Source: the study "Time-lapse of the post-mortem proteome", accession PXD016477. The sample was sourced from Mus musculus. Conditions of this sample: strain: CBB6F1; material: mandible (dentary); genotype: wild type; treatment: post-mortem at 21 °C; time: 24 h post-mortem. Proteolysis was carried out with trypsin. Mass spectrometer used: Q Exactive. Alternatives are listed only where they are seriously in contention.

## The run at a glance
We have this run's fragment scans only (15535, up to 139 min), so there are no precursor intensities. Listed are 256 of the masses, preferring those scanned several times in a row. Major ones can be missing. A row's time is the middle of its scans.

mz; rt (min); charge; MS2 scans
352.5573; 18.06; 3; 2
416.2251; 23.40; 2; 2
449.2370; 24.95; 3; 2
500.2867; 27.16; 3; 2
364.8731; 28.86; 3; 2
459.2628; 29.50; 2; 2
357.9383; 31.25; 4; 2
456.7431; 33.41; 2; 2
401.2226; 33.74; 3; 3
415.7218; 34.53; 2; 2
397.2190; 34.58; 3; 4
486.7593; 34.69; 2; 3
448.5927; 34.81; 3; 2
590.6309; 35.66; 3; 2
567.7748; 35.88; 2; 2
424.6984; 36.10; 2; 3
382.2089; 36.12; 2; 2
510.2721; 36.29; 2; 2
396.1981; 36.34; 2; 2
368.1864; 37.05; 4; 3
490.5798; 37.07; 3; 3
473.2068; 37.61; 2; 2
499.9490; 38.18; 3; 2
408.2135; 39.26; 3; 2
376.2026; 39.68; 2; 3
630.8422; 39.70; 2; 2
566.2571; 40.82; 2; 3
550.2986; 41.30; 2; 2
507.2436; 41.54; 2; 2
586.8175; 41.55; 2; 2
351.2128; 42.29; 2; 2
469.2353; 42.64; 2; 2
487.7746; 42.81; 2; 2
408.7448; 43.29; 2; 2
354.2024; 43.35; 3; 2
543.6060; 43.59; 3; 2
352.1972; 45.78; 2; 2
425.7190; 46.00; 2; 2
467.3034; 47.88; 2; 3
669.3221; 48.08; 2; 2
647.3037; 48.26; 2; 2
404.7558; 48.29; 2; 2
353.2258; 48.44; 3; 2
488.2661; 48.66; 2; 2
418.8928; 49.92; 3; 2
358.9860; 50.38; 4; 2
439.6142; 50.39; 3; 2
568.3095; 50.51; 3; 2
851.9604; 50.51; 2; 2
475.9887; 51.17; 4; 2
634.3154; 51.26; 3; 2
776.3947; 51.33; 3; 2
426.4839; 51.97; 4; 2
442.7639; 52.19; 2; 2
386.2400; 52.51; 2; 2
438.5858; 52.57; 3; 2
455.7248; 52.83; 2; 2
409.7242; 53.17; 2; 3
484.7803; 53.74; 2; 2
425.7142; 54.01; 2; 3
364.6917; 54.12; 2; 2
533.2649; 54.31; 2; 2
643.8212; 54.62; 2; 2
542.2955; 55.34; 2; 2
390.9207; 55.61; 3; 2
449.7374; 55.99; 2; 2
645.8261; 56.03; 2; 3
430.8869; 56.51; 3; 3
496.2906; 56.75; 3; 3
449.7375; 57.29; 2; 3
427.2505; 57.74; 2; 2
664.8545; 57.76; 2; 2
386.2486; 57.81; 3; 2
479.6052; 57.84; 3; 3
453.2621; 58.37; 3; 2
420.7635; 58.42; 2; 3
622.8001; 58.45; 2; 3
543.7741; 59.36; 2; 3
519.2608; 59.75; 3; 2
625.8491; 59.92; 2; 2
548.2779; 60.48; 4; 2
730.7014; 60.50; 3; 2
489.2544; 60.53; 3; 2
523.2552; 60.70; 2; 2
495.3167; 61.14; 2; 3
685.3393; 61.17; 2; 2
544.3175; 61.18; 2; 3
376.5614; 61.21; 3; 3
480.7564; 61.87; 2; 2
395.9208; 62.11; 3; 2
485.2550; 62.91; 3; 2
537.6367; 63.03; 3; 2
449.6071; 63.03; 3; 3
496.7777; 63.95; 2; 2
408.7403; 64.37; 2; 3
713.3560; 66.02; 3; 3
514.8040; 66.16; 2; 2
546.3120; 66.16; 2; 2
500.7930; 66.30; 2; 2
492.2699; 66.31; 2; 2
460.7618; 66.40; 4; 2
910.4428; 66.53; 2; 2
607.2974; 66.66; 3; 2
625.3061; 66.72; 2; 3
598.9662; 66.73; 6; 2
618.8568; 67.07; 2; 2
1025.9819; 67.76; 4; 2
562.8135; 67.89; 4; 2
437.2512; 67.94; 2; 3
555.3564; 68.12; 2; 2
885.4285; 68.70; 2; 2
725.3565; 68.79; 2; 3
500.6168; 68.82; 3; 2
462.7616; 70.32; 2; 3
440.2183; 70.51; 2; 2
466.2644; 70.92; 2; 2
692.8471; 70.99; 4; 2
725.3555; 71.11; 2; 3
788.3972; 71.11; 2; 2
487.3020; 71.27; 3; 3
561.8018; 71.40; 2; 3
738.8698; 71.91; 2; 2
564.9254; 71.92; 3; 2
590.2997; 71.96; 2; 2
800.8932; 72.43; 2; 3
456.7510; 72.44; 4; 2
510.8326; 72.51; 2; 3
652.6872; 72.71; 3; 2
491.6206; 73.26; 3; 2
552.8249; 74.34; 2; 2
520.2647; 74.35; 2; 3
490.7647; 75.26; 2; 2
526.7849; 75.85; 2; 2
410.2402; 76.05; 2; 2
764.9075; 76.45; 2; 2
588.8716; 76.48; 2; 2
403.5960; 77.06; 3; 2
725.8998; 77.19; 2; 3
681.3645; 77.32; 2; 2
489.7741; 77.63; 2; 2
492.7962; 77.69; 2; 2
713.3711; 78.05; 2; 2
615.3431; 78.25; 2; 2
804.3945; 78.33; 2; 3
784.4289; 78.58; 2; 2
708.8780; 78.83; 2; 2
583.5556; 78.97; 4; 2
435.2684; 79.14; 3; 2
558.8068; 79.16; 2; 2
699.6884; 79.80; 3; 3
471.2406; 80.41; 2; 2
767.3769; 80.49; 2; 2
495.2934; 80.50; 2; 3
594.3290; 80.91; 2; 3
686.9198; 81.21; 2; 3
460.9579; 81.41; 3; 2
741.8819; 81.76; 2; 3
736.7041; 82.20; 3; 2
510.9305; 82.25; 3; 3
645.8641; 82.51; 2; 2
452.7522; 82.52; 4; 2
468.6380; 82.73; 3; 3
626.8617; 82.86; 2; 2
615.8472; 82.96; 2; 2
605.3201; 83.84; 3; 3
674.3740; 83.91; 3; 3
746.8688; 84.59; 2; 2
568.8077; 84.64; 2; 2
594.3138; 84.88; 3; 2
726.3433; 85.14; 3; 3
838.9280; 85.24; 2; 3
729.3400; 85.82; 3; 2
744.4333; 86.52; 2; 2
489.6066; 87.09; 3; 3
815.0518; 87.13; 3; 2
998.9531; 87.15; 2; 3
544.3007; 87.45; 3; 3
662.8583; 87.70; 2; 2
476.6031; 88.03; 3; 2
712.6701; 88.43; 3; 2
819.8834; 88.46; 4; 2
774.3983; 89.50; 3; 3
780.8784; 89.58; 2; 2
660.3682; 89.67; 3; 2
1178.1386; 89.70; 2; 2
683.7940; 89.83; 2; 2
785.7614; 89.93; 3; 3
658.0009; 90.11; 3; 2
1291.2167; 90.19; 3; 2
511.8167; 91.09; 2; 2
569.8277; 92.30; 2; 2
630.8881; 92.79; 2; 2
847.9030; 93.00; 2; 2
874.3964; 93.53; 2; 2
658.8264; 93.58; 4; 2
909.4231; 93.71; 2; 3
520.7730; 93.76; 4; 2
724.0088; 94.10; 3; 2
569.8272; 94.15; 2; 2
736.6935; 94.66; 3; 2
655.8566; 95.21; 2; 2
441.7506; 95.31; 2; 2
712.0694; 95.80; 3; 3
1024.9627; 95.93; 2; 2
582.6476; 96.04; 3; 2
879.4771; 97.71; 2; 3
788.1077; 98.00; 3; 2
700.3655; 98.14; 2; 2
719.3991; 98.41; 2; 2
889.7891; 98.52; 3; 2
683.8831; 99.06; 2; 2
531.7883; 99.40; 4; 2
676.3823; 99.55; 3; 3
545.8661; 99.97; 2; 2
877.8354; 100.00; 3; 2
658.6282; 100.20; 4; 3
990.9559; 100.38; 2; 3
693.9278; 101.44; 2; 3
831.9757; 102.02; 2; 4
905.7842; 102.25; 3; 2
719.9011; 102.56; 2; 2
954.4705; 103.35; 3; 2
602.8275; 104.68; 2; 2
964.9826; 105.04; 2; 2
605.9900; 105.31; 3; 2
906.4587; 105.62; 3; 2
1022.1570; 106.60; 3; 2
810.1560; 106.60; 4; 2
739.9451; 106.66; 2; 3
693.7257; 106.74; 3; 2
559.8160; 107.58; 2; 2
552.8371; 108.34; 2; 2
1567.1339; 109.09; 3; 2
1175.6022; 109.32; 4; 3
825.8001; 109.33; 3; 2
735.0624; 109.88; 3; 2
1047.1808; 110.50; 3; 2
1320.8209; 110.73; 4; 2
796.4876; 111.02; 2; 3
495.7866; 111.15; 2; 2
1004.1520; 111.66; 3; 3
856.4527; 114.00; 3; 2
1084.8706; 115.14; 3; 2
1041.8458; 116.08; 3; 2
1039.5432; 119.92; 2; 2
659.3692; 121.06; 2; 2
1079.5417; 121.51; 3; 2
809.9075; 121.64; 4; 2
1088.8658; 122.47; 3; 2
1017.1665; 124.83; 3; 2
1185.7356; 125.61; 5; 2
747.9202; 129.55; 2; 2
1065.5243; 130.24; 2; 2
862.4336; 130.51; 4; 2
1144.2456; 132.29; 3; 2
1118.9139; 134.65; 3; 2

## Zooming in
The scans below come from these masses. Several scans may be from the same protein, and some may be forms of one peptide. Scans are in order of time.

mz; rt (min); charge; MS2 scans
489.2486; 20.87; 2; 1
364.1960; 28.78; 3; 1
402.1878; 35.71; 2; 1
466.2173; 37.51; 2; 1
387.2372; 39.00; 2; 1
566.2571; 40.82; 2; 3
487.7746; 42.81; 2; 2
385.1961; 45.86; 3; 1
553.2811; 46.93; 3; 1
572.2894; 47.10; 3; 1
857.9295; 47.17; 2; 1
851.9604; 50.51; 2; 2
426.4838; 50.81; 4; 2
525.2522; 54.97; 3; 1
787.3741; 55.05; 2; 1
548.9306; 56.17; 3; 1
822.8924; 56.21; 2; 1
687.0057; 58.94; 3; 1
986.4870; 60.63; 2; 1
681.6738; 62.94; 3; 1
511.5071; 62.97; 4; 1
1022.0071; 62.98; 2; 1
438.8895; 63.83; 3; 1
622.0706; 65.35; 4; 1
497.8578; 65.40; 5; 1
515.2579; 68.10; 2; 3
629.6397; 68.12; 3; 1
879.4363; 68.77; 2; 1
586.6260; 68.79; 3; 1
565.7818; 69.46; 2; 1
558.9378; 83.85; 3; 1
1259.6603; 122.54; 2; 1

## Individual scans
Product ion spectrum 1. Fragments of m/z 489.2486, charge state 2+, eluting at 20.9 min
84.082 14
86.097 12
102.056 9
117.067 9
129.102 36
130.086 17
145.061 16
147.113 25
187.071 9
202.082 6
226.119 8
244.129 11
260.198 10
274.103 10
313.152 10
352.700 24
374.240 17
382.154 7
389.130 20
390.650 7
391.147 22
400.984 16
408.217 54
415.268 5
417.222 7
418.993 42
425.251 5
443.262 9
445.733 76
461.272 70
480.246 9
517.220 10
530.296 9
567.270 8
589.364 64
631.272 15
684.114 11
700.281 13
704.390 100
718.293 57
Putative IDs:
1) SGEDKSNIK: 0.99
Source protein: Hemoglobin subunit alpha (Hba, P01942) (or a close relative)
Peak identities: 147.113: y1 +K, 260.198: y2 +I, 374.240: y3 +N, 461.272: y4 +S, 589.364: y5 +K, 704.390: y6 +D, 352.700: y6++, 417.222: y7++ +E, 445.733: y8++ +G, 145.061: b2 +SG, 274.103: b3 +E, 389.130: b4 +D, 517.220: b5 +K, 718.293: b7 +SN, 129.102: y1-H2O, 130.086: y1-NH3, 443.262: y4-H2O, 408.217: y7-H2O++, 117.067: a2, 480.246: p-H2O++, 187.071: internal GE, 202.082: internal SN, 244.129: internal DK, 84.082: imm(K-NH3), 86.097: imm(L/I), 102.056: imm(E)

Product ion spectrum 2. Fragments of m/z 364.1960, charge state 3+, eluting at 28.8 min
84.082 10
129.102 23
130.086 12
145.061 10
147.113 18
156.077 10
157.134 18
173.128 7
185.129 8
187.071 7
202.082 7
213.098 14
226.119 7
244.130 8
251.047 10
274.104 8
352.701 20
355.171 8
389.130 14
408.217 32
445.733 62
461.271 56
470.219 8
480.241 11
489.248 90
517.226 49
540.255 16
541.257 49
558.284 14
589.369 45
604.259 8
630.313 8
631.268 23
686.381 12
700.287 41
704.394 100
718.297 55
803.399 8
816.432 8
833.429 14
Against scan 1, this peptide measures about 113.08 Da heavier. Shared peaks include scan 1's y1, y4, y5, y6, y6++ and y8++. Shifted by that mass: that scan's b5 to 630.313 (b6 here).
Putative IDs:
1) LSGEDKSNIK: 0.99
Source protein: Hemoglobin subunit alpha (Hba, P01942) (or a close relative)
Peak identities: 147.113: y1 +K, 461.271: y4 +SNI, 589.369: y5 +K, 704.394: y6 +D, 352.701: y6++, 833.429: y7 +E, 445.733: y8++ +G, 489.248: y9++ +S, 630.313: b6, 129.102: y1-H2O, 130.086: y1-NH3, 686.381: y6-H2O, 408.217: y7-H2O++, 480.241: y9-H2O++, 173.128: a2, 145.061: internal SG, 187.071: internal GE, 202.082: internal SN, 244.130: internal DK, 274.104: internal SGE, 389.130: internal SGED, 84.082: imm(K-NH3)

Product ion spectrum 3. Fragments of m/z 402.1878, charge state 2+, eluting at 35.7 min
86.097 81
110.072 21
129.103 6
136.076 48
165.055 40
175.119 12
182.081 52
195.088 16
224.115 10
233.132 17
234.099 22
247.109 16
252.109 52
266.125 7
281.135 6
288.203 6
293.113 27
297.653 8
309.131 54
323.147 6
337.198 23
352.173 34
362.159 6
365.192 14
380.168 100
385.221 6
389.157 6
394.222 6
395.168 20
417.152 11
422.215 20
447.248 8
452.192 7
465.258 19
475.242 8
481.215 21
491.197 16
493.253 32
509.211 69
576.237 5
Putative IDs:
1) IGGHGAEY: 0.99
Source protein: Hemoglobin subunit alpha (Hba, P01942) (or a close relative)
Peak identities: 182.081: y1 +Y, 576.237: y5, 365.192: b4, 422.215: b5 +G, 493.253: b6 +A, 293.113: y2-H2O, 475.242: b6-H2O, 337.198: a4, 394.222: a5, 465.258: a6, 252.109: internal GGH, 266.125: internal HGA, 309.131: internal GGHG, 323.147: internal GHGA, 395.168: internal HGAE, 86.097: imm(L/I), 110.072: imm(H), 136.076: imm(Y)

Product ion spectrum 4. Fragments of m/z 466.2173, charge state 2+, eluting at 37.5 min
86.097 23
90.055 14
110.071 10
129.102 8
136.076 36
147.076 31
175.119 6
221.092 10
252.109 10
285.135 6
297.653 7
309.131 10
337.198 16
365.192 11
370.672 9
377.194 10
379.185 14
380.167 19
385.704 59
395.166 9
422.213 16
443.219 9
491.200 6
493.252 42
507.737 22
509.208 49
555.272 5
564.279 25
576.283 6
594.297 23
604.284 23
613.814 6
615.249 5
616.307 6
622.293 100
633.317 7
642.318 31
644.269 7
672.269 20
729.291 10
Compared with scan 3, the neutral mass is about 128.06 Da heavier. The peaks in common include scan 3's b4, b5 and b6.
Putative IDs:
1) IGGHGAEYGA: 0.99
Source protein: Hemoglobin subunit alpha (Hba, P01942) (or a close relative)
Peak identities: 90.055: y1 +A, 147.076: y2 +G, 365.192: b4, 422.213: b5 +G, 493.252: b6 +A, 622.293: b7 +E, 604.284: b7-H2O, 337.198: a4, 594.297: a7, 221.092: internal YG, 252.109: internal GGH, 309.131: internal GGHG, 395.166: internal HGAE, 86.097: imm(L/I), 110.071: imm(H), 136.076: imm(Y)

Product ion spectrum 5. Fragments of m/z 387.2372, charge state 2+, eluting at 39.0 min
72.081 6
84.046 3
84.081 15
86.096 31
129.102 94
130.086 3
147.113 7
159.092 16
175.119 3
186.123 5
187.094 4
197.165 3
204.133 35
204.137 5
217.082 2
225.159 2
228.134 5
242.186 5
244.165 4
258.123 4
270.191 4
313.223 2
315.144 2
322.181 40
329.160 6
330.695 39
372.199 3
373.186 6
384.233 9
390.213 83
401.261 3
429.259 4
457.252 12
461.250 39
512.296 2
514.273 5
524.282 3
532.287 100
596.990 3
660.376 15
Putative IDs:
1) IKAAWGK: 0.99
Source protein: Hemoglobin subunit alpha (Hba, P01942) (or a close relative)
Peak identities: 147.113: y1 +K, 204.133: y2 +G, 390.213: y3 +W, 461.250: y4 +A, 532.287: y5 +A, 660.376: y6 +K, 330.695: y6++, 242.186: b2 +IK, 313.223: b3 +A, 129.102: y1-H2O, 130.086: y1-NH3, 186.123: y2-H2O, 373.186: y3-NH3, 322.181: y6-NH3++, 225.159: b2-NH3, 258.123: internal AW, 315.144: internal AWG, 329.160: internal AAW, 457.252: internal KAAW, 84.081: imm(K-NH3), 86.096: imm(L/I), 159.092: imm(W)

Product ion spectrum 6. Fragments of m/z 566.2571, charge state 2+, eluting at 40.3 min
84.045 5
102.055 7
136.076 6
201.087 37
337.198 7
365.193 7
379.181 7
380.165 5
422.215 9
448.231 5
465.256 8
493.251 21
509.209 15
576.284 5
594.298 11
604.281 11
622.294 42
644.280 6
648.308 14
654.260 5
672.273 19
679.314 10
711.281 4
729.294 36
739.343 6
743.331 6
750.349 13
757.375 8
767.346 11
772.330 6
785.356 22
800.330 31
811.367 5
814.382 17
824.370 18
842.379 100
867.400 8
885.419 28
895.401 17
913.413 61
Against scan 4, the neutral mass is about 200.08 Da heavier. Recurring here: scan 4's b4, b5, b6 and b7.
Putative IDs:
1) IGGHGAEYGAEA: 0.99
Source protein: Hemoglobin subunit alpha (Hba, P01942) (or a close relative)
Peak identities: 365.193: b4, 422.215: b5 +G, 493.251: b6 +A, 622.294: b7 +E, 785.356: b8 +Y, 842.379: b9 +G, 913.413: b10 +A, 201.087: y2-H2O, 604.281: b7-H2O, 767.346: b8-H2O, 824.370: b9-H2O, 895.401: b10-H2O, 337.198: a4, 465.256: a6, 594.298: a7, 814.382: a9, 885.419: a10, 84.045: imm(E-H2O), 102.055: imm(E), 136.076: imm(Y)

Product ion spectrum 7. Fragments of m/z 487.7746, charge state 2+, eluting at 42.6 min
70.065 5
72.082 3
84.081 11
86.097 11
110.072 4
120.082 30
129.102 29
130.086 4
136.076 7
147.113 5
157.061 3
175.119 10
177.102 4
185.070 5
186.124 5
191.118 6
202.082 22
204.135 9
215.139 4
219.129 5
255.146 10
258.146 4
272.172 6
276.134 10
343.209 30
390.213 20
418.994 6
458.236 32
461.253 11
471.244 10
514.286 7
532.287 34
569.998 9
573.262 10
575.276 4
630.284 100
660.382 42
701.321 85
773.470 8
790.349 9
Relative to scan 5, this peptide measures about 201.07 Da heavier. The peaks in common include scan 5's y1, y2, y3, y4, y5 and y6.
Putative IDs:
1) SNIKAAWGK: 0.99
Source protein: Hemoglobin subunit alpha (Hba, P01942) (or a close relative)
Peak identities: 147.113: y1 +K, 204.135: y2 +G, 390.213: y3 +W, 461.253: y4 +A, 532.287: y5 +A, 660.382: y6 +K, 773.470: y7 +I, 202.082: b2 +SN, 129.102: y1-H2O, 130.086: y1-NH3, 186.124: y2-H2O, 84.081: imm(K-NH3), 86.097: imm(L/I)

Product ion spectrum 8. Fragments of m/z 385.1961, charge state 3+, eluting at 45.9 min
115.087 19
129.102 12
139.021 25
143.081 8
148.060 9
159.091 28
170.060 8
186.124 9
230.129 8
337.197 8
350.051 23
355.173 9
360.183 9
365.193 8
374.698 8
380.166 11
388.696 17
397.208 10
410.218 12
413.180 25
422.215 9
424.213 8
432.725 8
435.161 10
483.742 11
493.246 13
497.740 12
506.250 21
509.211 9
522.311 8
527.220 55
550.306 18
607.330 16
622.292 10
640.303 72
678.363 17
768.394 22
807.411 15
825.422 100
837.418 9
Putative IDs:
1) AAWGKIGGHGAE: 0.99
Source protein: Hemoglobin subunit alpha (Hba, P01942) (or a close relative)
Peak identities: 148.060: y1 +E, 413.180: y4 +HGA, 527.220: y6 +GG, 640.303: y7 +I, 768.394: y8 +K, 825.422: y9 +G, 506.250: y10++ +W, 143.081: b2 +AA, 509.211: y6-H2O, 622.292: y7-H2O, 807.411: y9-H2O, 497.740: y10-NH3++, 115.087: a2, 186.124: internal GK, 365.193: internal IGGH, 159.091: imm(W)

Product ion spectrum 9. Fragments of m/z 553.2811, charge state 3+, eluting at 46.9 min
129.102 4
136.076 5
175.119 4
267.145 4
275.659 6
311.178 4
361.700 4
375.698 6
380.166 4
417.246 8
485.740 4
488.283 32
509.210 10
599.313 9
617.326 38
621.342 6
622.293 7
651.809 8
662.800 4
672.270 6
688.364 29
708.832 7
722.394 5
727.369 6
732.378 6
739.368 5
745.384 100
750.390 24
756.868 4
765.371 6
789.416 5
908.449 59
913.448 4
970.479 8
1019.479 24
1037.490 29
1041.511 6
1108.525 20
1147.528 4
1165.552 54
Putative IDs:
1) KIGGHGAEYGAEALER: 0.99
Source protein: Hemoglobin subunit alpha (Hba, P01942) (or a close relative)
Peak identities: 175.119: y1 +R, 417.246: y3 +LE, 488.283: y4 +A, 617.326: y5 +E, 688.364: y6 +A, 745.384: y7 +G, 908.449: y8 +Y, 1037.490: y9 +E, 1108.525: y10 +A, 1165.552: y11 +G, 651.809: y12++ +H, 708.832: y14++ +GG, 765.371: y15++ +I, 275.659: b6++, 621.342: b7 +A, 311.178: b7++, 750.390: b8 +E, 375.698: b8++, 913.448: b9 +Y, 970.479: b10 +G, 485.740: b10++, 1041.511: b11 +A, 599.313: y5-H2O, 727.369: y7-H2O, 1019.479: y9-H2O, 1147.528: y11-H2O, 267.145: b6-NH3++, 732.378: b8-H2O, 722.394: a8, 136.076: imm(Y)

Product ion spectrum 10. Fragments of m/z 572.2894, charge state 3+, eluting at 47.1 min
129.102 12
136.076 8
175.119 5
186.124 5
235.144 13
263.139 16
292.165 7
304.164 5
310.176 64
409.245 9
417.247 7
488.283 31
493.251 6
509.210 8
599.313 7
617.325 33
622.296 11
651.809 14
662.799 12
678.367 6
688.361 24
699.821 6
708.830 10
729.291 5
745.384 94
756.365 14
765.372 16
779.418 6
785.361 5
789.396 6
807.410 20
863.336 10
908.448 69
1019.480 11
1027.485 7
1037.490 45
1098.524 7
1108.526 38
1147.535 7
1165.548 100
Compared with scan 9, the neutral mass is about 57.02 Da heavier. The peaks in common include scan 9's y7, y8, y9, y10, y11, y12++, y14++ and y15++. Shifted by that mass: scan 9's b7 to 678.367 (b8 here), b8 to 807.410 (b9 here), b11 to 1098.524 (b12 here).
Putative IDs:
1) GKIGGHGAEYGAEALER: 0.99
Source protein: Hemoglobin subunit alpha (Hba, P01942) (or a close relative)
Peak identities: 175.119: y1 +R, 304.164: y2 +E, 417.247: y3 +L, 488.283: y4 +A, 617.325: y5 +E, 688.361: y6 +A, 745.384: y7 +G, 908.448: y8 +Y, 1037.490: y9 +E, 1108.526: y10 +A, 1165.548: y11 +G, 651.809: y12++ +H, 708.830: y14++ +GG, 765.372: y15++ +I, 186.124: b2 +GK, 678.367: b8, 807.410: b9 +E, 1098.524: b12 +YGA, 599.313: y5-H2O, 1019.480: y9-H2O, 1147.535: y11-H2O, 699.821: y14-H2O++, 756.365: y15-H2O++, 789.396: b9-H2O, 779.418: a9, 136.076: imm(Y)

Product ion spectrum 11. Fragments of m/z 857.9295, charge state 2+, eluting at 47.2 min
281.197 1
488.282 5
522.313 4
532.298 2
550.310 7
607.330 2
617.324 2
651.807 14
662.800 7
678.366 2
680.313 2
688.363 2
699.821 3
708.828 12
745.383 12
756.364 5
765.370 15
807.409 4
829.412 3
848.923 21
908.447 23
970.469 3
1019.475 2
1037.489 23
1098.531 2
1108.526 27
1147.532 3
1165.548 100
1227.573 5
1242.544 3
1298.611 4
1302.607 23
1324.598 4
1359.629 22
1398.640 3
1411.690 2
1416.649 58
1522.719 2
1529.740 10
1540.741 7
The same neutral mass as scan 10, at another charge and at about the same time. Shared peaks include that scan's y7, y8, y9, y10, y11, y12++, y14++ and y15++.
Putative IDs:
1) GKIGGHGAEYGAEALER: 0.99
Source protein: Hemoglobin subunit alpha (Hba, P01942) (or a close relative)
Peak identities: 488.282: y4, 617.324: y5 +E, 688.363: y6 +A, 745.383: y7 +G, 908.447: y8 +Y, 1037.489: y9 +E, 1108.526: y10 +A, 1165.548: y11 +G, 1302.607: y12 +H, 651.807: y12++, 1359.629: y13 +G, 680.313: y13++, 1416.649: y14 +G, 708.828: y14++, 1529.740: y15 +I, 765.370: y15++, 829.412: y16++ +K, 550.310: b6, 607.330: b7 +G, 678.366: b8 +A, 807.409: b9 +E, 970.469: b10 +Y, 1098.531: b12 +GA, 1227.573: b13 +E, 1298.611: b14 +A, 1411.690: b15 +L, 1540.741: b16 +E, 1019.475: y9-H2O, 1147.532: y11-H2O, 1398.640: y14-H2O, 699.821: y14-H2O++, 756.364: y15-H2O++, 281.197: b3-H2O, 532.298: b6-H2O, 1522.719: b16-H2O, 522.313: a6, 848.923: p-H2O++

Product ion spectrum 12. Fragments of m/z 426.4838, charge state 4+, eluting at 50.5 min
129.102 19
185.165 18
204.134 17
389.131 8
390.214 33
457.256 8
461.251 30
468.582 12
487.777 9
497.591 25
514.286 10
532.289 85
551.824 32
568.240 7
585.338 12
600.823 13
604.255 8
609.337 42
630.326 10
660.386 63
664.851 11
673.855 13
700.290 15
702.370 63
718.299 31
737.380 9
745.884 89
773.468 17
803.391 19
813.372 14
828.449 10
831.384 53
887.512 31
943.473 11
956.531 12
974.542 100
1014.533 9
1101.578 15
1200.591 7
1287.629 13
Compared with scan 7, this peptide measures about 728.37 Da heavier. The peaks in common include scan 7's y2, y3, y4, y5, y6 and y7.
Putative IDs:
1) VLSGEDKSNIKAAWGK: 0.99
Source protein: Hemoglobin subunit alpha (Hba, P01942) (or a close relative)
Peak identities: 204.134: y2 +GK, 390.214: y3 +W, 461.251: y4 +A, 532.289: y5 +A, 660.386: y6 +K, 773.468: y7 +I, 887.512: y8 +N, 974.542: y9 +S, 487.777: y9++, 551.824: y10++ +K, 609.337: y11++ +D, 673.855: y12++ +E, 702.370: y13++ +G, 468.582: y13+++, 745.884: y14++ +S, 497.591: y14+++, 129.102: y1-H2O, 956.531: y9-H2O, 600.823: y11-NH3++, 664.851: y12-H2O++, 185.165: a2, 389.131: internal SGED, 457.256: internal KAAW

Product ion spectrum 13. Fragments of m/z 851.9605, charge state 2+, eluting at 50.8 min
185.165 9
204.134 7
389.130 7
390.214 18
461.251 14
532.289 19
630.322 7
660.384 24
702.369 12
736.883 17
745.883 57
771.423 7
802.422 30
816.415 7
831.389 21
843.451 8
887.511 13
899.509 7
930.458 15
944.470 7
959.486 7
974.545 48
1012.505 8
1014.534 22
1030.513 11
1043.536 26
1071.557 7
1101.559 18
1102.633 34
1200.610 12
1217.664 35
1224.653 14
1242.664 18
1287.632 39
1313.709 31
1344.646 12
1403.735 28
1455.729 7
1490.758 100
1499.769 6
Same neutral mass as scan 12, in a different charge state and at about the same time. The peaks in common include scan 12's y3, y4, y5, y6, y8, y9, y13++ and y14++.
Putative IDs:
1) VLSGEDKSNIKAAWGK: 0.99
Source protein: Hemoglobin subunit alpha (Hba, P01942) (or a close relative)
Peak identities: 204.134: y2 +GK, 390.214: y3 +W, 461.251: y4 +A, 532.289: y5 +A, 660.384: y6 +K, 887.511: y8 +NI, 974.545: y9 +S, 1102.633: y10 +K, 1217.664: y11 +D, 1403.735: y13 +GE, 702.369: y13++, 1490.758: y14 +S, 745.883: y14++, 802.422: y15++ +L, 816.415: b8, 930.458: b9 +N, 1043.536: b10 +I, 1242.664: b12 +KA, 1313.709: b13 +A, 1499.769: b14 +W, 736.883: y14-H2O++, 1224.653: b12-H2O, 185.165: a2, 843.451: p-NH3++, 389.130: internal SGED

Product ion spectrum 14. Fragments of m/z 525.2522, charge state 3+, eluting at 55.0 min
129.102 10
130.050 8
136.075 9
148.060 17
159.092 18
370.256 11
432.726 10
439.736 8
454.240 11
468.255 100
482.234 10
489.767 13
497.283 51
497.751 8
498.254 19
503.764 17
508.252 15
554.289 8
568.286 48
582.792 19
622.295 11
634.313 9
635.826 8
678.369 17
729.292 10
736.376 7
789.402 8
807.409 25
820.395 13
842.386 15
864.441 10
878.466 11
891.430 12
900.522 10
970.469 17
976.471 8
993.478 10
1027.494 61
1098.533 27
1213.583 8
Putative IDs:
1) AAWGKIGGHGAEYGAE: 0.85
2) none of these: 0.15
Source protein: Hemoglobin subunit alpha (Hba, P01942) (or a close relative)
Peak identities: 148.060: y1 +E, 878.466: b9, 439.736: b9++, 503.764: b11++ +GA, 568.286: b12++ +E, 130.050: y1-H2O, 136.075: imm(Y), 159.092: imm(W)

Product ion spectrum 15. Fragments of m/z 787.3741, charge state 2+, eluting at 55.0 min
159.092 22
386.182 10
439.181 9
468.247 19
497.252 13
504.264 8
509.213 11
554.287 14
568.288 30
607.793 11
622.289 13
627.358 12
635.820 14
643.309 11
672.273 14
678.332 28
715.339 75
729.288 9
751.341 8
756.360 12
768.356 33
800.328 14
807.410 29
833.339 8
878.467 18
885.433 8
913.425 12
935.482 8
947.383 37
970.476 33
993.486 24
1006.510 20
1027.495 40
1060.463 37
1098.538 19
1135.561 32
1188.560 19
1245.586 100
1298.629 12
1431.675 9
Relative to scan 8, this peptide measures about 420.17 Da heavier. Moved by the same mass: scan 8's y4 to 833.339 (y8 here), y6 to 947.383 (y10 here), y7 to 1060.463 (y11 here), y8 to 1188.560 (y12 here), y9 to 1245.586 (y13 here).
Putative IDs:
1) AAWGKIGGHGAEYGAE: 0.99
Source protein: Hemoglobin subunit alpha (Hba, P01942) (or a close relative)
Peak identities: 439.181: y4, 833.339: y8, 947.383: y10 +GG, 1060.463: y11 +I, 1188.560: y12 +K, 1245.586: y13 +G, 1431.675: y14 +W, 386.182: b4, 627.358: b6 +KI, 878.467: b9 +GGH, 935.482: b10 +G, 468.247: b10++, 1006.510: b11 +A, 1135.561: b12 +E, 568.288: b12++, 1298.629: b13 +Y, 678.332: b14++ +G, 497.252: b5-NH3, 159.092: imm(W)

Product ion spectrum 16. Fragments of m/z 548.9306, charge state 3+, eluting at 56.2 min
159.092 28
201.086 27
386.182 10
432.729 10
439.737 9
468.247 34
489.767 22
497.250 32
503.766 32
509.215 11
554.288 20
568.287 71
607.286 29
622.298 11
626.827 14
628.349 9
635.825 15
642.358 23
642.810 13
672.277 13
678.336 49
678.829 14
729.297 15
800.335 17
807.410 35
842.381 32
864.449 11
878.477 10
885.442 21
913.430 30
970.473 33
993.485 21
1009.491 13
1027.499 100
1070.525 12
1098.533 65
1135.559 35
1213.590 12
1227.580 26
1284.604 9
Against scan 14, the neutral mass is about 71.04 Da heavier. Recurring here: scan 14's b9, b9++, b11++ and b12++.
Putative IDs:
1) AAWGKIGGHGAEYGAEA: 0.85
2) none of these: 0.15
Source protein: Hemoglobin subunit alpha (Hba, P01942) (or a close relative)
Peak identities: 386.182: b4, 878.477: b9, 439.737: b9++, 468.247: b10++ +G, 503.766: b11++ +A, 1135.559: b12 +E, 568.287: b12++, 678.336: b14++ +YG, 201.086: y2-H2O, 497.250: b5-NH3, 159.092: imm(W)

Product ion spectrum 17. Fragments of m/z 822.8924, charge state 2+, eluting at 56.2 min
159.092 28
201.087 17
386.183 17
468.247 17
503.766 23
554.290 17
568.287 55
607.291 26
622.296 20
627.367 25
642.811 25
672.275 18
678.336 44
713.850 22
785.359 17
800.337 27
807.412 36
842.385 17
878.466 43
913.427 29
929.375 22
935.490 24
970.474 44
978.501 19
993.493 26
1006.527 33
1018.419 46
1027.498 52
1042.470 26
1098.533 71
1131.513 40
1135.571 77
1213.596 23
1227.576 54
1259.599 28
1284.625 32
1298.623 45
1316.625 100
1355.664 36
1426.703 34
The same neutral mass as scan 16, at another charge and at about the same time. The peaks in common include scan 16's b4, b9, b10++, b11++, b12, b12++ and b14++.
Putative IDs:
1) AAWGKIGGHGAEYGAEA: 0.99
Source protein: Hemoglobin subunit alpha (Hba, P01942) (or a close relative)
Peak identities: 1018.419: y11, 1131.513: y12 +I, 1259.599: y13 +K, 1316.625: y14 +G, 386.183: b4, 627.367: b6 +KI, 878.466: b9 +GGH, 935.490: b10 +G, 468.247: b10++, 1006.527: b11 +A, 503.766: b11++, 1135.571: b12 +E, 568.287: b12++, 1298.623: b13 +Y, 1355.664: b14 +G, 678.336: b14++, 1426.703: b15 +A, 713.850: b15++, 201.087: y2-H2O, 159.092: imm(W)

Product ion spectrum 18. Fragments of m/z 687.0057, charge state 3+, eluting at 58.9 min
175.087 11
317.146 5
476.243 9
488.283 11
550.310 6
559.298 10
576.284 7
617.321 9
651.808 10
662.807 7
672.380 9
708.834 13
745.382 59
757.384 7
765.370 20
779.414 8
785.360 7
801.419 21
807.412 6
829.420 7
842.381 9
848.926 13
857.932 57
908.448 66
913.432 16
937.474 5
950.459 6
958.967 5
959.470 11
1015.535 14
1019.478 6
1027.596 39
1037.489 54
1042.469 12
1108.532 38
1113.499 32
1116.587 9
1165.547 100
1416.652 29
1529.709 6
Relative to scan 10, this peptide measures about 344.15 Da heavier. Shared peaks include scan 10's y7, y8, y9, y10, y11, y12++, y14++ and y15++.
Putative IDs:
1) AAW[+15.9949]GKIGGHGAEYGAEALER: 0.90
Source protein: Hemoglobin subunit alpha (Hba, P01942) (or a close relative)
Peak identities: 488.283: y4, 617.321: y5 +E, 745.382: y7 +GA, 908.448: y8 +Y, 1037.489: y9 +E, 1108.532: y10 +A, 1165.547: y11 +G, 651.808: y12++ +H, 1416.652: y14 +GG, 708.834: y14++, 765.370: y15++ +I, 829.420: y16++ +K, 857.932: y17++ +G, 958.967: y18++ +W[+15.9949], 476.243: b10++, 576.284: b12++ +AE, 1019.478: y9-H2O, 848.926: y17-H2O++, 950.459: y18-NH3++, 959.470: y18++ isotope

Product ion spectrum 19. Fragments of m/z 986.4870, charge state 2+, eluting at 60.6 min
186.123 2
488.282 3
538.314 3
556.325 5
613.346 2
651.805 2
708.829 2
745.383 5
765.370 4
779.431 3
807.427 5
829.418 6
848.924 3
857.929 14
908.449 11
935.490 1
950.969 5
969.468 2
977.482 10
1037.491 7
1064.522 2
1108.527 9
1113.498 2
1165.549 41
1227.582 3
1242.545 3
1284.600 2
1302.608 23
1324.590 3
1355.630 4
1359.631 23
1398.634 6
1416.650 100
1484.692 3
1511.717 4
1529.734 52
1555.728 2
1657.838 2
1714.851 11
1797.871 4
Against scan 10, the neutral mass is about 257.11 Da heavier. The peaks in common include that scan's y7, y8, y9, y10, y11, y12++, y14++ and y15++. Moved by the same mass: scan 10's b8 to 935.490 (b10 here), b9 to 1064.522 (b11 here).
Putative IDs:
1) AWGKIGGHGAEYGAEALER: 0.99
Source protein: Hemoglobin subunit alpha (Hba, P01942) (or a close relative)
Peak identities: 488.282: y4, 745.383: y7 +GAE, 908.449: y8 +Y, 1037.491: y9 +E, 1108.527: y10 +A, 1165.549: y11 +G, 1302.608: y12 +H, 651.805: y12++, 1359.631: y13 +G, 1416.650: y14 +G, 708.829: y14++, 1529.734: y15 +I, 765.370: y15++, 1657.838: y16 +K, 829.418: y16++, 1714.851: y17 +G, 857.929: y17++, 950.969: y18++ +W, 556.325: b5, 613.346: b6 +G, 807.427: b8 +GH, 935.490: b10 +GA, 1064.522: b11 +E, 1227.582: b12 +Y, 1484.692: b15 +GAE, 1555.728: b16 +A, 1797.871: b18 +LE, 1398.634: y14-H2O, 1511.717: y15-H2O, 848.924: y17-H2O++, 538.314: b5-H2O, 779.431: a8, 977.482: p-H2O++, 186.123: internal GK

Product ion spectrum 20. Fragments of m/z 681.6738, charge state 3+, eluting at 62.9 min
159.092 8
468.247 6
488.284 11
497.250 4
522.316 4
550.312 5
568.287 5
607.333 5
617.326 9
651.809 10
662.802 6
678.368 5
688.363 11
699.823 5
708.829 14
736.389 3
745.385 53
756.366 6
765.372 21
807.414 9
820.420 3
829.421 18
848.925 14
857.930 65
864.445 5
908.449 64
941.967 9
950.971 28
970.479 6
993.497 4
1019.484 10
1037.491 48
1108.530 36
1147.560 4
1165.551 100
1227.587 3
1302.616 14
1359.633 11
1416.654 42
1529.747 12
Relative to scan 18, this peptide measures about 16.00 Da lighter. Recurring here: scan 18's y10, y11, y12++, y14, y14++, y15++, y16++ and y17++. Shifted by that mass, divided by the ion's charge: that scan's b10++ to 468.247, b12++ to 568.287, y18++ to 950.971.
Putative IDs:
1) AAWGKIGGHGAEYGAEALER: 0.99
Source protein: Hemoglobin subunit alpha (Hba, P01942) (or a close relative)
Peak identities: 488.284: y4, 617.326: y5 +E, 688.363: y6 +A, 745.385: y7 +G, 908.449: y8 +Y, 1037.491: y9 +E, 1108.530: y10 +A, 1165.551: y11 +G, 1302.616: y12 +H, 651.809: y12++, 1359.633: y13 +G, 1416.654: y14 +G, 708.829: y14++, 1529.747: y15 +I, 765.372: y15++, 829.421: y16++ +K, 857.930: y17++ +G, 950.971: y18++ +W, 468.247: b10++, 568.287: b12++ +AE, 1019.484: y9-H2O, 699.823: y14-H2O++, 756.366: y15-H2O++, 820.420: y16-H2O++, 848.925: y17-H2O++, 941.967: y18-H2O++, 497.250: b5-NH3, 159.092: imm(W)

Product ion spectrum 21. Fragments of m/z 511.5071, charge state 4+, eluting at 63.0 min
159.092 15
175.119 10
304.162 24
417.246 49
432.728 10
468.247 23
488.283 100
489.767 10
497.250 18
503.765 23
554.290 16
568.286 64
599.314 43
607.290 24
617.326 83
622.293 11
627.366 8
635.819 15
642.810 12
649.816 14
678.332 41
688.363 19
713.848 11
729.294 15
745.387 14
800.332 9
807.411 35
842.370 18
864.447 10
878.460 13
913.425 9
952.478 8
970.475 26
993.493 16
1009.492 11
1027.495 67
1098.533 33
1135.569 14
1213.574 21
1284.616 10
Putative IDs:
1) AAWGKVGGHAAEYGAEALER: 0.50
2) AAWGKIGGHGAEYGAEALER: 0.40
Peak identities, taking the likeliest candidate: 175.119: y1 +R, 304.162: y2 +E, 417.246: y3 +L, 488.283: y4 +A, 617.326: y5 +E, 688.363: y6 +A, 745.387: y7 +G, 864.447: b9, 432.728: b9++, 468.247: b10++ +A, 503.765: b11++ +A, 1135.569: b12 +E, 568.286: b12++, 649.816: b13++ +Y, 678.332: b14++ +G, 713.848: b15++ +A, 599.314: y5-H2O, 497.250: b5-NH3, 159.092: imm(W)

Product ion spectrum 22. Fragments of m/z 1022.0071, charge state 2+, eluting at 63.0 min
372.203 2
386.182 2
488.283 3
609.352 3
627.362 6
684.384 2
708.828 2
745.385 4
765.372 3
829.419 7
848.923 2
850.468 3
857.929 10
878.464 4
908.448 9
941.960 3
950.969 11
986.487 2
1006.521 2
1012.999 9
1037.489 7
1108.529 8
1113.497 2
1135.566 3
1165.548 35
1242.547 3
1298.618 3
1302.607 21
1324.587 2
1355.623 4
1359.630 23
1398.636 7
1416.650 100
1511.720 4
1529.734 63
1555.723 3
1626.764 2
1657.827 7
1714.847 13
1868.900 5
The same neutral mass as scan 20, at another charge and at about the same time. Shared peaks include scan 20's y13, y14, y14++, y15, y15++, y16++, y17++ and y18++.
Putative IDs:
1) AAWGKIGGHGAEYGAEALER: 0.99
Source protein: Hemoglobin subunit alpha (Hba, P01942) (or a close relative)
Peak identities: 488.283: y4, 745.385: y7 +GAE, 908.448: y8 +Y, 1037.489: y9 +E, 1108.529: y10 +A, 1165.548: y11 +G, 1302.607: y12 +H, 1359.630: y13 +G, 1416.650: y14 +G, 708.828: y14++, 1529.734: y15 +I, 765.372: y15++, 1657.827: y16 +K, 829.419: y16++, 1714.847: y17 +G, 857.929: y17++, 950.969: y18++ +W, 986.487: y19++ +A, 386.182: b4, 627.362: b6 +KI, 684.384: b7 +G, 878.464: b9 +GH, 1006.521: b11 +GA, 1135.566: b12 +E, 1298.618: b13 +Y, 1555.723: b16 +GAE, 1626.764: b17 +A, 1868.900: b19 +LE, 1398.636: y14-H2O, 1511.720: y15-H2O, 848.923: y17-H2O++, 941.960: y18-H2O++, 609.352: b6-H2O, 850.468: a9, 1012.999: p-H2O++, 372.203: internal WGK

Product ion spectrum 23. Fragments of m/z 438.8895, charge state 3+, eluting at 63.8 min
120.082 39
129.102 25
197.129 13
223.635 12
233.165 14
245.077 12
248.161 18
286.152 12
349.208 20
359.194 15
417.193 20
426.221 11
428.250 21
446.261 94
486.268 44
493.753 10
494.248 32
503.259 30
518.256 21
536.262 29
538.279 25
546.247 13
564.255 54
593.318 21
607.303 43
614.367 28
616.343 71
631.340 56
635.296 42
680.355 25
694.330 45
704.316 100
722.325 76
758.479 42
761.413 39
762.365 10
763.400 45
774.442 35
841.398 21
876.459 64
Putative IDs:
1) ERMFASFPTTK: 0.99
Source protein: Hemoglobin subunit alpha (Hba, P01942) (or a close relative)
Peak identities: 248.161: y2 +TK, 349.208: y3 +T, 446.261: y4 +P, 223.635: y4++, 593.318: y5 +F, 680.355: y6 +S, 286.152: b2 +ER, 417.193: b3 +M, 564.255: b4 +F, 635.296: b5 +A, 722.325: b6 +S, 129.102: y1-H2O, 428.250: y4-H2O, 546.247: b4-H2O, 704.316: b6-H2O, 536.262: a4, 607.303: a5, 694.330: a6, 120.082: imm(F)

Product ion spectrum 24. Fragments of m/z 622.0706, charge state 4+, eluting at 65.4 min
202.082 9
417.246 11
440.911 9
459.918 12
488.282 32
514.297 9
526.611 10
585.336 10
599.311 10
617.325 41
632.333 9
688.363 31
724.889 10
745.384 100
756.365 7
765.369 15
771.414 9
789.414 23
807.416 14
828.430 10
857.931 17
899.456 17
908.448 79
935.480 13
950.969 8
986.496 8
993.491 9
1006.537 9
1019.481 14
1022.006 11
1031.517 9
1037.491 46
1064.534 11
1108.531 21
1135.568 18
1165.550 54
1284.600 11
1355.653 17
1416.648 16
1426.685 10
Relative to scan 22, the neutral mass is about 442.25 Da heavier. The peaks in common include that scan's y9, y10, y11, y14, y15++, y17++, y18++ and y19++. Moved by the same mass: that scan's b4 to 828.430 (b8 here).
Putative IDs:
1) SNIKAAWGKIGGHGAEYGAEALER: 0.99
Source protein: Hemoglobin subunit alpha (Hba, P01942) (or a close relative)
Peak identities: 417.246: y3 +LER, 488.282: y4 +A, 617.325: y5 +E, 688.363: y6 +A, 745.384: y7 +G, 908.448: y8 +Y, 1037.491: y9 +E, 1108.531: y10 +A, 1165.550: y11 +G, 1416.648: y14 +GGH, 765.369: y15++ +I, 857.931: y17++ +GK, 950.969: y18++ +W, 986.496: y19++ +A, 1022.006: y20++ +A, 202.082: b2 +SN, 514.297: b5 +IKA, 585.336: b6 +A, 771.414: b7 +W, 828.430: b8 +G, 440.911: b13+++, 459.918: b14+++ +G, 724.889: b15++ +A, 789.414: b16++ +E, 526.611: b16+++, 899.456: b18++ +YG, 599.311: y5-H2O, 1019.481: y9-H2O, 1284.600: y12-H2O, 756.365: y15-H2O++

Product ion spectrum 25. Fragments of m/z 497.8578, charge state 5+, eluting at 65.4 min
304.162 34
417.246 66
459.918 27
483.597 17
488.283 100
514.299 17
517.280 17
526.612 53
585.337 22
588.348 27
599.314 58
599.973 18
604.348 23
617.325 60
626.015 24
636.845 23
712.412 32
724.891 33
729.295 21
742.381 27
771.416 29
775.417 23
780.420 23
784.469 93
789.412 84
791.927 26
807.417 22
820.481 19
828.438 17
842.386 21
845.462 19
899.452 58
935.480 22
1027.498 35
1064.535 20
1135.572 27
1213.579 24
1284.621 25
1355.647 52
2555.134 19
The same neutral mass as scan 24, at another charge and at about the same time. Recurring here: that scan's b14+++, b15++, b16++, b16+++, b18++, y3, y4 and y5.
Putative IDs:
1) SNIKAAWGKIGGHGAEYGAEALER: 0.99
Source protein: Hemoglobin subunit alpha (Hba, P01942) (or a close relative)
Peak identities: 304.162: y2 +ER, 417.246: y3 +L, 488.283: y4 +A, 617.325: y5 +E, 514.299: b5, 585.337: b6 +A, 771.416: b7 +W, 828.438: b8 +G, 459.918: b14+++, 724.891: b15++ +A, 483.597: b15+++, 789.412: b16++ +E, 526.612: b16+++, 899.452: b18++ +YG, 599.973: b18+++, 599.314: y5-H2O

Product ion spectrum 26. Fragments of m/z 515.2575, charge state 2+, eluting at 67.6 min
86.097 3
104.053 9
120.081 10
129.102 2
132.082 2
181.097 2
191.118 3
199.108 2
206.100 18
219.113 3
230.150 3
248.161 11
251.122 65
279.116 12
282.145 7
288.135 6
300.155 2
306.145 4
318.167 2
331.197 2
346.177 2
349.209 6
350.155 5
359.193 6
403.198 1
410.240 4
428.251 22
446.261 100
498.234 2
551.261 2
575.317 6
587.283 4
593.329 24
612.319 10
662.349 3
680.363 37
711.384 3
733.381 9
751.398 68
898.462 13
Relative to scan 23, the neutral mass is about 285.15 Da lighter. The peaks in common include that scan's y2, y3, y4, y5 and y6. Shifted by that mass: that scan's b4 to 279.116 (b2 here), b5 to 350.155 (b3 here).
Putative IDs:
1) MFASFPTTK: 0.99
Source protein: Hemoglobin subunit alpha (Hba, P01942) (or a close relative)
Peak identities: 248.161: y2 +TK, 349.209: y3 +T, 446.261: y4 +P, 593.329: y5 +F, 680.363: y6 +S, 751.398: y7 +A, 898.462: y8 +F, 279.116: b2 +MF, 350.155: b3 +A, 129.102: y1-H2O, 230.150: y2-H2O, 331.197: y3-H2O, 428.251: y4-H2O, 575.317: y5-H2O, 662.349: y6-H2O, 733.381: y7-H2O, 251.122: a2, 181.097: internal PT-H2O, 191.118: internal FA-CO, 199.108: internal PT, 219.113: internal FA, 282.145: internal PTT-H2O, 288.135: internal FAS-H2O, 300.155: internal PTT, 306.145: internal FAS, 346.177: internal FPT, 403.198: internal ASFP, 104.053: imm(M), 120.081: imm(F)

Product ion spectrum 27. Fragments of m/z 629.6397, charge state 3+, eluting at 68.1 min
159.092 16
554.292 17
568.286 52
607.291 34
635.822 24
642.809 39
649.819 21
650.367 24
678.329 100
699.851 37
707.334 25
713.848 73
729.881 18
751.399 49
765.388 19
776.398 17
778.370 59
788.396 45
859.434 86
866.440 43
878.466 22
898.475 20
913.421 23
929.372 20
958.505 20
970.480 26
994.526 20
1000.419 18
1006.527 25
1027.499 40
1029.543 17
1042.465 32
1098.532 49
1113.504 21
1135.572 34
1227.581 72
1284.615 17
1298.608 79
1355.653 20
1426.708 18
Against scan 22, the neutral mass is about 156.10 Da lighter. Recurring here: that scan's b9, b11 and b12.
Putative IDs:
1) AAWGKIGGHGAEYGAEALE: 0.90
Source protein: Hemoglobin subunit alpha (Hba, P01942) (or a close relative)
Peak identities: 878.466: b9, 1006.527: b11 +GA, 1135.572: b12 +E, 568.286: b12++, 649.819: b13++ +Y, 1355.653: b14 +G, 678.329: b14++, 713.848: b15++ +A, 778.370: b16++ +E, 159.092: imm(W)

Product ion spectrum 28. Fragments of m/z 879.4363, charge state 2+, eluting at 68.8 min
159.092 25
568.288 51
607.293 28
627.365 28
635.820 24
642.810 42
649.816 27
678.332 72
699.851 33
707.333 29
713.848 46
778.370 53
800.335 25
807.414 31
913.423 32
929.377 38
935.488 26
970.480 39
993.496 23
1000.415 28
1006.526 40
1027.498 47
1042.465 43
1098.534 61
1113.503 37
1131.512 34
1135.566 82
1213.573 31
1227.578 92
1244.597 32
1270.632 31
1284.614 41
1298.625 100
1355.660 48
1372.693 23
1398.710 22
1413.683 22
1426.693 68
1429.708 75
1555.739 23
Compared with scan 17, this peptide measures about 113.09 Da heavier. Recurring here: scan 17's b11, b12, b12++, b13, b14, b14++, b15 and b15++. Moved by the same mass: scan 17's y11 to 1131.512 (y12 here), y12 to 1244.597 (y13 here), y13 to 1372.693 (y14 here), y14 to 1429.708 (y15 here).
Putative IDs:
1) AAWGKIGGHGAEYGAEAL: 0.99
Source protein: Hemoglobin subunit alpha (Hba, P01942) (or a close relative)
Peak identities: 1131.512: y12, 1244.597: y13 +I, 1372.693: y14 +K, 1429.708: y15 +G, 627.365: b6, 935.488: b10, 1006.526: b11 +A, 1135.566: b12 +E, 568.288: b12++, 1298.625: b13 +Y, 649.816: b13++, 1355.660: b14 +G, 678.332: b14++, 1426.693: b15 +A, 713.848: b15++, 1555.739: b16 +E, 778.370: b16++, 1113.503: y12-H2O, 1270.632: a13, 159.092: imm(W)

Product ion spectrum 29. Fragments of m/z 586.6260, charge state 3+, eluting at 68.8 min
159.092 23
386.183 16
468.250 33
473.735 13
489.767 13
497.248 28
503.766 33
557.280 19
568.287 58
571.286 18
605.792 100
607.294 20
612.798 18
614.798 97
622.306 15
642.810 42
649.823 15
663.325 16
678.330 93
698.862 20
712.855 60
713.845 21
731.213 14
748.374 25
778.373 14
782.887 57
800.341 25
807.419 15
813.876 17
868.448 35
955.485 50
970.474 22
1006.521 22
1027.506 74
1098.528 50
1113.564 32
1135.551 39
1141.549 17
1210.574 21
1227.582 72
The same neutral mass as scan 28, at another charge and at about the same time. Recurring here: that scan's b11, b12, b12++, b13++, b14++, b15++ and b16++.
Putative IDs:
1) AAWGKIGGHGAEYGAEAL: 0.99
Source protein: Hemoglobin subunit alpha (Hba, P01942) (or a close relative)
Peak identities: 386.183: b4, 468.250: b10++, 1006.521: b11 +A, 503.766: b11++, 1135.551: b12 +E, 568.287: b12++, 649.823: b13++ +Y, 678.330: b14++ +G, 713.845: b15++ +A, 778.373: b16++ +E, 813.876: b17++ +A, 497.248: b5-NH3, 159.092: imm(W)

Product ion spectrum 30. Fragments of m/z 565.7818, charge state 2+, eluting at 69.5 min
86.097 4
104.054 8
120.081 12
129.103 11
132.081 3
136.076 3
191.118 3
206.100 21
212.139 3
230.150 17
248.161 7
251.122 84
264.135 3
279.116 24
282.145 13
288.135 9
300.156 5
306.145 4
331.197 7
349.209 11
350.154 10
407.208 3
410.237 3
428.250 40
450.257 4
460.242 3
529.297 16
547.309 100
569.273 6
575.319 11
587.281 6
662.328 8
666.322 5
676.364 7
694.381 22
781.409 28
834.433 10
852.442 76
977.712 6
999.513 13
Against scan 26, the neutral mass is about 101.05 Da heavier. The peaks in common include scan 26's b2 and b3. Moved by the same mass: scan 26's y2 to 349.209 (y3 here), y3 to 450.257 (y4 here), y4 to 547.309 (y5 here), y5 to 694.381 (y6 here), y6 to 781.409 (y7 here).
Putative IDs:
1) MFASFPTTKT: 0.99
Source protein: Hemoglobin subunit alpha (Hba, P01942) (or a close relative)
Peak identities: 248.161: y2 +KT, 349.209: y3 +T, 450.257: y4 +T, 547.309: y5 +P, 694.381: y6 +F, 781.409: y7 +S, 852.442: y8 +A, 999.513: y9 +F, 279.116: b2 +MF, 350.154: b3 +A, 230.150: y2-H2O, 331.197: y3-H2O, 529.297: y5-H2O, 676.364: y6-H2O, 834.433: y8-H2O, 251.122: a2, 282.145: internal PTT-H2O, 288.135: internal FAS-H2O, 300.156: internal PTT, 306.145: internal FAS, 428.250: internal PTTK, 104.054: imm(M), 120.081: imm(F)

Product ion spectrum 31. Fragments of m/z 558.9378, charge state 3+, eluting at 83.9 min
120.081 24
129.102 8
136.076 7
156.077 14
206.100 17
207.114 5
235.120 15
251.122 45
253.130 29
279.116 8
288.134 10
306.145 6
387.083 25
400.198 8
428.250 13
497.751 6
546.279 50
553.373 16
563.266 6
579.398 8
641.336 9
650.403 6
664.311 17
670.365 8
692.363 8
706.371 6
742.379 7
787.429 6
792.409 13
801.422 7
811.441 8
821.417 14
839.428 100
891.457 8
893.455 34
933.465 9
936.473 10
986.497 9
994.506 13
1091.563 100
Relative to scan 30, this peptide measures about 544.24 Da heavier. The peaks in common include that scan's b2. Shifted by that mass: scan 30's y2 to 792.409 (y6 here), y3 to 893.455 (y7 here), y4 to 994.506 (y8 here), y5 to 1091.563 (y9 here).
Putative IDs:
1) MFASFPTTKTYFPH: 0.99
Source protein: Hemoglobin subunit alpha (Hba, P01942) (or a close relative)
Peak identities: 156.077: y1 +H, 253.130: y2 +P, 400.198: y3 +F, 563.266: y4 +Y, 664.311: y5 +T, 792.409: y6 +K, 893.455: y7 +T, 994.506: y8 +T, 497.751: y8++, 1091.563: y9 +P, 546.279: y9++, 279.116: b2 +MF, 235.120: y2-H2O, 251.122: a2, 288.134: internal FAS-H2O, 306.145: internal FAS, 428.250: internal PTTK, 692.363: internal PTTKTY, 120.081: imm(F), 136.076: imm(Y)

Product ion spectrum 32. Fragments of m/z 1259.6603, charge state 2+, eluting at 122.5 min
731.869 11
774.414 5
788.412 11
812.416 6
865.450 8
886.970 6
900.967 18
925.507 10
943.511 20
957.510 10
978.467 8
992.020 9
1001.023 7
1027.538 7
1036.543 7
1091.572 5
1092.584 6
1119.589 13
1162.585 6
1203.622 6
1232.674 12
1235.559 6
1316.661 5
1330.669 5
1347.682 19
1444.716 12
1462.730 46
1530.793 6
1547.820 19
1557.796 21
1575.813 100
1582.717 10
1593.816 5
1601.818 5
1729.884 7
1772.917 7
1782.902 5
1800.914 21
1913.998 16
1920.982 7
Putative IDs:
1) KVADALANAAGHLDDLPGALSALSDL: 0.90
Source protein: a variant or close relative of Hemoglobin subunit alpha (Hba, P01942)
Peak identities: 943.511: y10, 1593.816: y16, 1920.982: y20, 925.507: b10, 1119.589: b12 +GH, 1232.674: b13 +L, 1462.730: b15 +DD, 731.869: b15++, 1575.813: b16 +L, 788.412: b16++, 1729.884: b18 +PG, 865.450: b18++, 1800.914: b19 +A, 900.967: b19++, 1913.998: b20 +L, 957.510: b20++, 1001.023: b21++ +S, 1036.543: b22++ +A, 1330.669: b14-NH3, 1444.716: b15-H2O, 1557.796: b16-H2O, 1782.902: b19-H2O, 992.020: b21-H2O++, 1027.538: b22-H2O++, 1547.820: a16

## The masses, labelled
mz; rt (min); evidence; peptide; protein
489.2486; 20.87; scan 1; SGEDKSNIK; Hba (or a close relative)
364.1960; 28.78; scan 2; LSGEDKSNIK; Hba (or a close relative)
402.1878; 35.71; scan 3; IGGHGAEY; Hba (or a close relative)
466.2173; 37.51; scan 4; IGGHGAEYGA; Hba (or a close relative)
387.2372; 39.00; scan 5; IKAAWGK; Hba (or a close relative)
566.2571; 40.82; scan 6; IGGHGAEYGAEA; Hba (or a close relative)
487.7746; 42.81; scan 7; SNIKAAWGK; Hba (or a close relative)
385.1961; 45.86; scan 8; AAWGKIGGHGAE; Hba (or a close relative)
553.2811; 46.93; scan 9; KIGGHGAEYGAEALER; Hba (or a close relative)
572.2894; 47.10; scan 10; GKIGGHGAEYGAEALER; Hba (or a close relative)
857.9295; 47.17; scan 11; GKIGGHGAEYGAEALER; Hba (or a close relative)
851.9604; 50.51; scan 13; VLSGEDKSNIKAAWGK; Hba (or a close relative)
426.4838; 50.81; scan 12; VLSGEDKSNIKAAWGK; Hba (or a close relative)
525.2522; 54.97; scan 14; AAWGKIGGHGAEYGAE; Hba (or a close relative)
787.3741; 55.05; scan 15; AAWGKIGGHGAEYGAE; Hba (or a close relative)
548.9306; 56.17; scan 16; AAWGKIGGHGAEYGAEA; Hba (or a close relative)
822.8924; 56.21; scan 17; AAWGKIGGHGAEYGAEA; Hba (or a close relative)
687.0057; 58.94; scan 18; AAW[+15.9949]GKIGGHGAEYGAEALER; Hba (or a close relative)
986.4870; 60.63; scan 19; AWGKIGGHGAEYGAEALER; Hba (or a close relative)
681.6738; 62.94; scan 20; AAWGKIGGHGAEYGAEALER; Hba (or a close relative)
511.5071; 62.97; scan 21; AAWGKVGGHAAEYGAEALER (uncertain); -
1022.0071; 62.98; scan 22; AAWGKIGGHGAEYGAEALER; Hba (or a close relative)
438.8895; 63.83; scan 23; ERMFASFPTTK; Hba (or a close relative)
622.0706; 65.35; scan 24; SNIKAAWGKIGGHGAEYGAEALER; Hba (or a close relative)
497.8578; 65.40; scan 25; SNIKAAWGKIGGHGAEYGAEALER; Hba (or a close relative)
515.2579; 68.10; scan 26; MFASFPTTK; Hba (or a close relative)
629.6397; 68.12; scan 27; AAWGKIGGHGAEYGAEALE; Hba (or a close relative)
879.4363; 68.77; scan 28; AAWGKIGGHGAEYGAEAL; Hba (or a close relative)
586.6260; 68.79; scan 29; AAWGKIGGHGAEYGAEAL; Hba (or a close relative)
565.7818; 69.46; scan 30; MFASFPTTKT; Hba (or a close relative)
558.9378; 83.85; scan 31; MFASFPTTKTYFPH; Hba (or a close relative)
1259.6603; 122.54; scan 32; KVADALANAAGHLDDLPGALSALSDL; a variant or close relative of Hba

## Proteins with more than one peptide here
- Scans 1, 2, 3, 4, 5, 6, 7, 8, 9, 10, 11, 12, 13, 14, 15, 16, 17, 18, 19, 20, 22, 23, 24, 25, 26, 27, 28, 29, 30, 31 and 32: 23 peptides of Hemoglobin subunit alpha (Hba, P01942) or of its close relatives.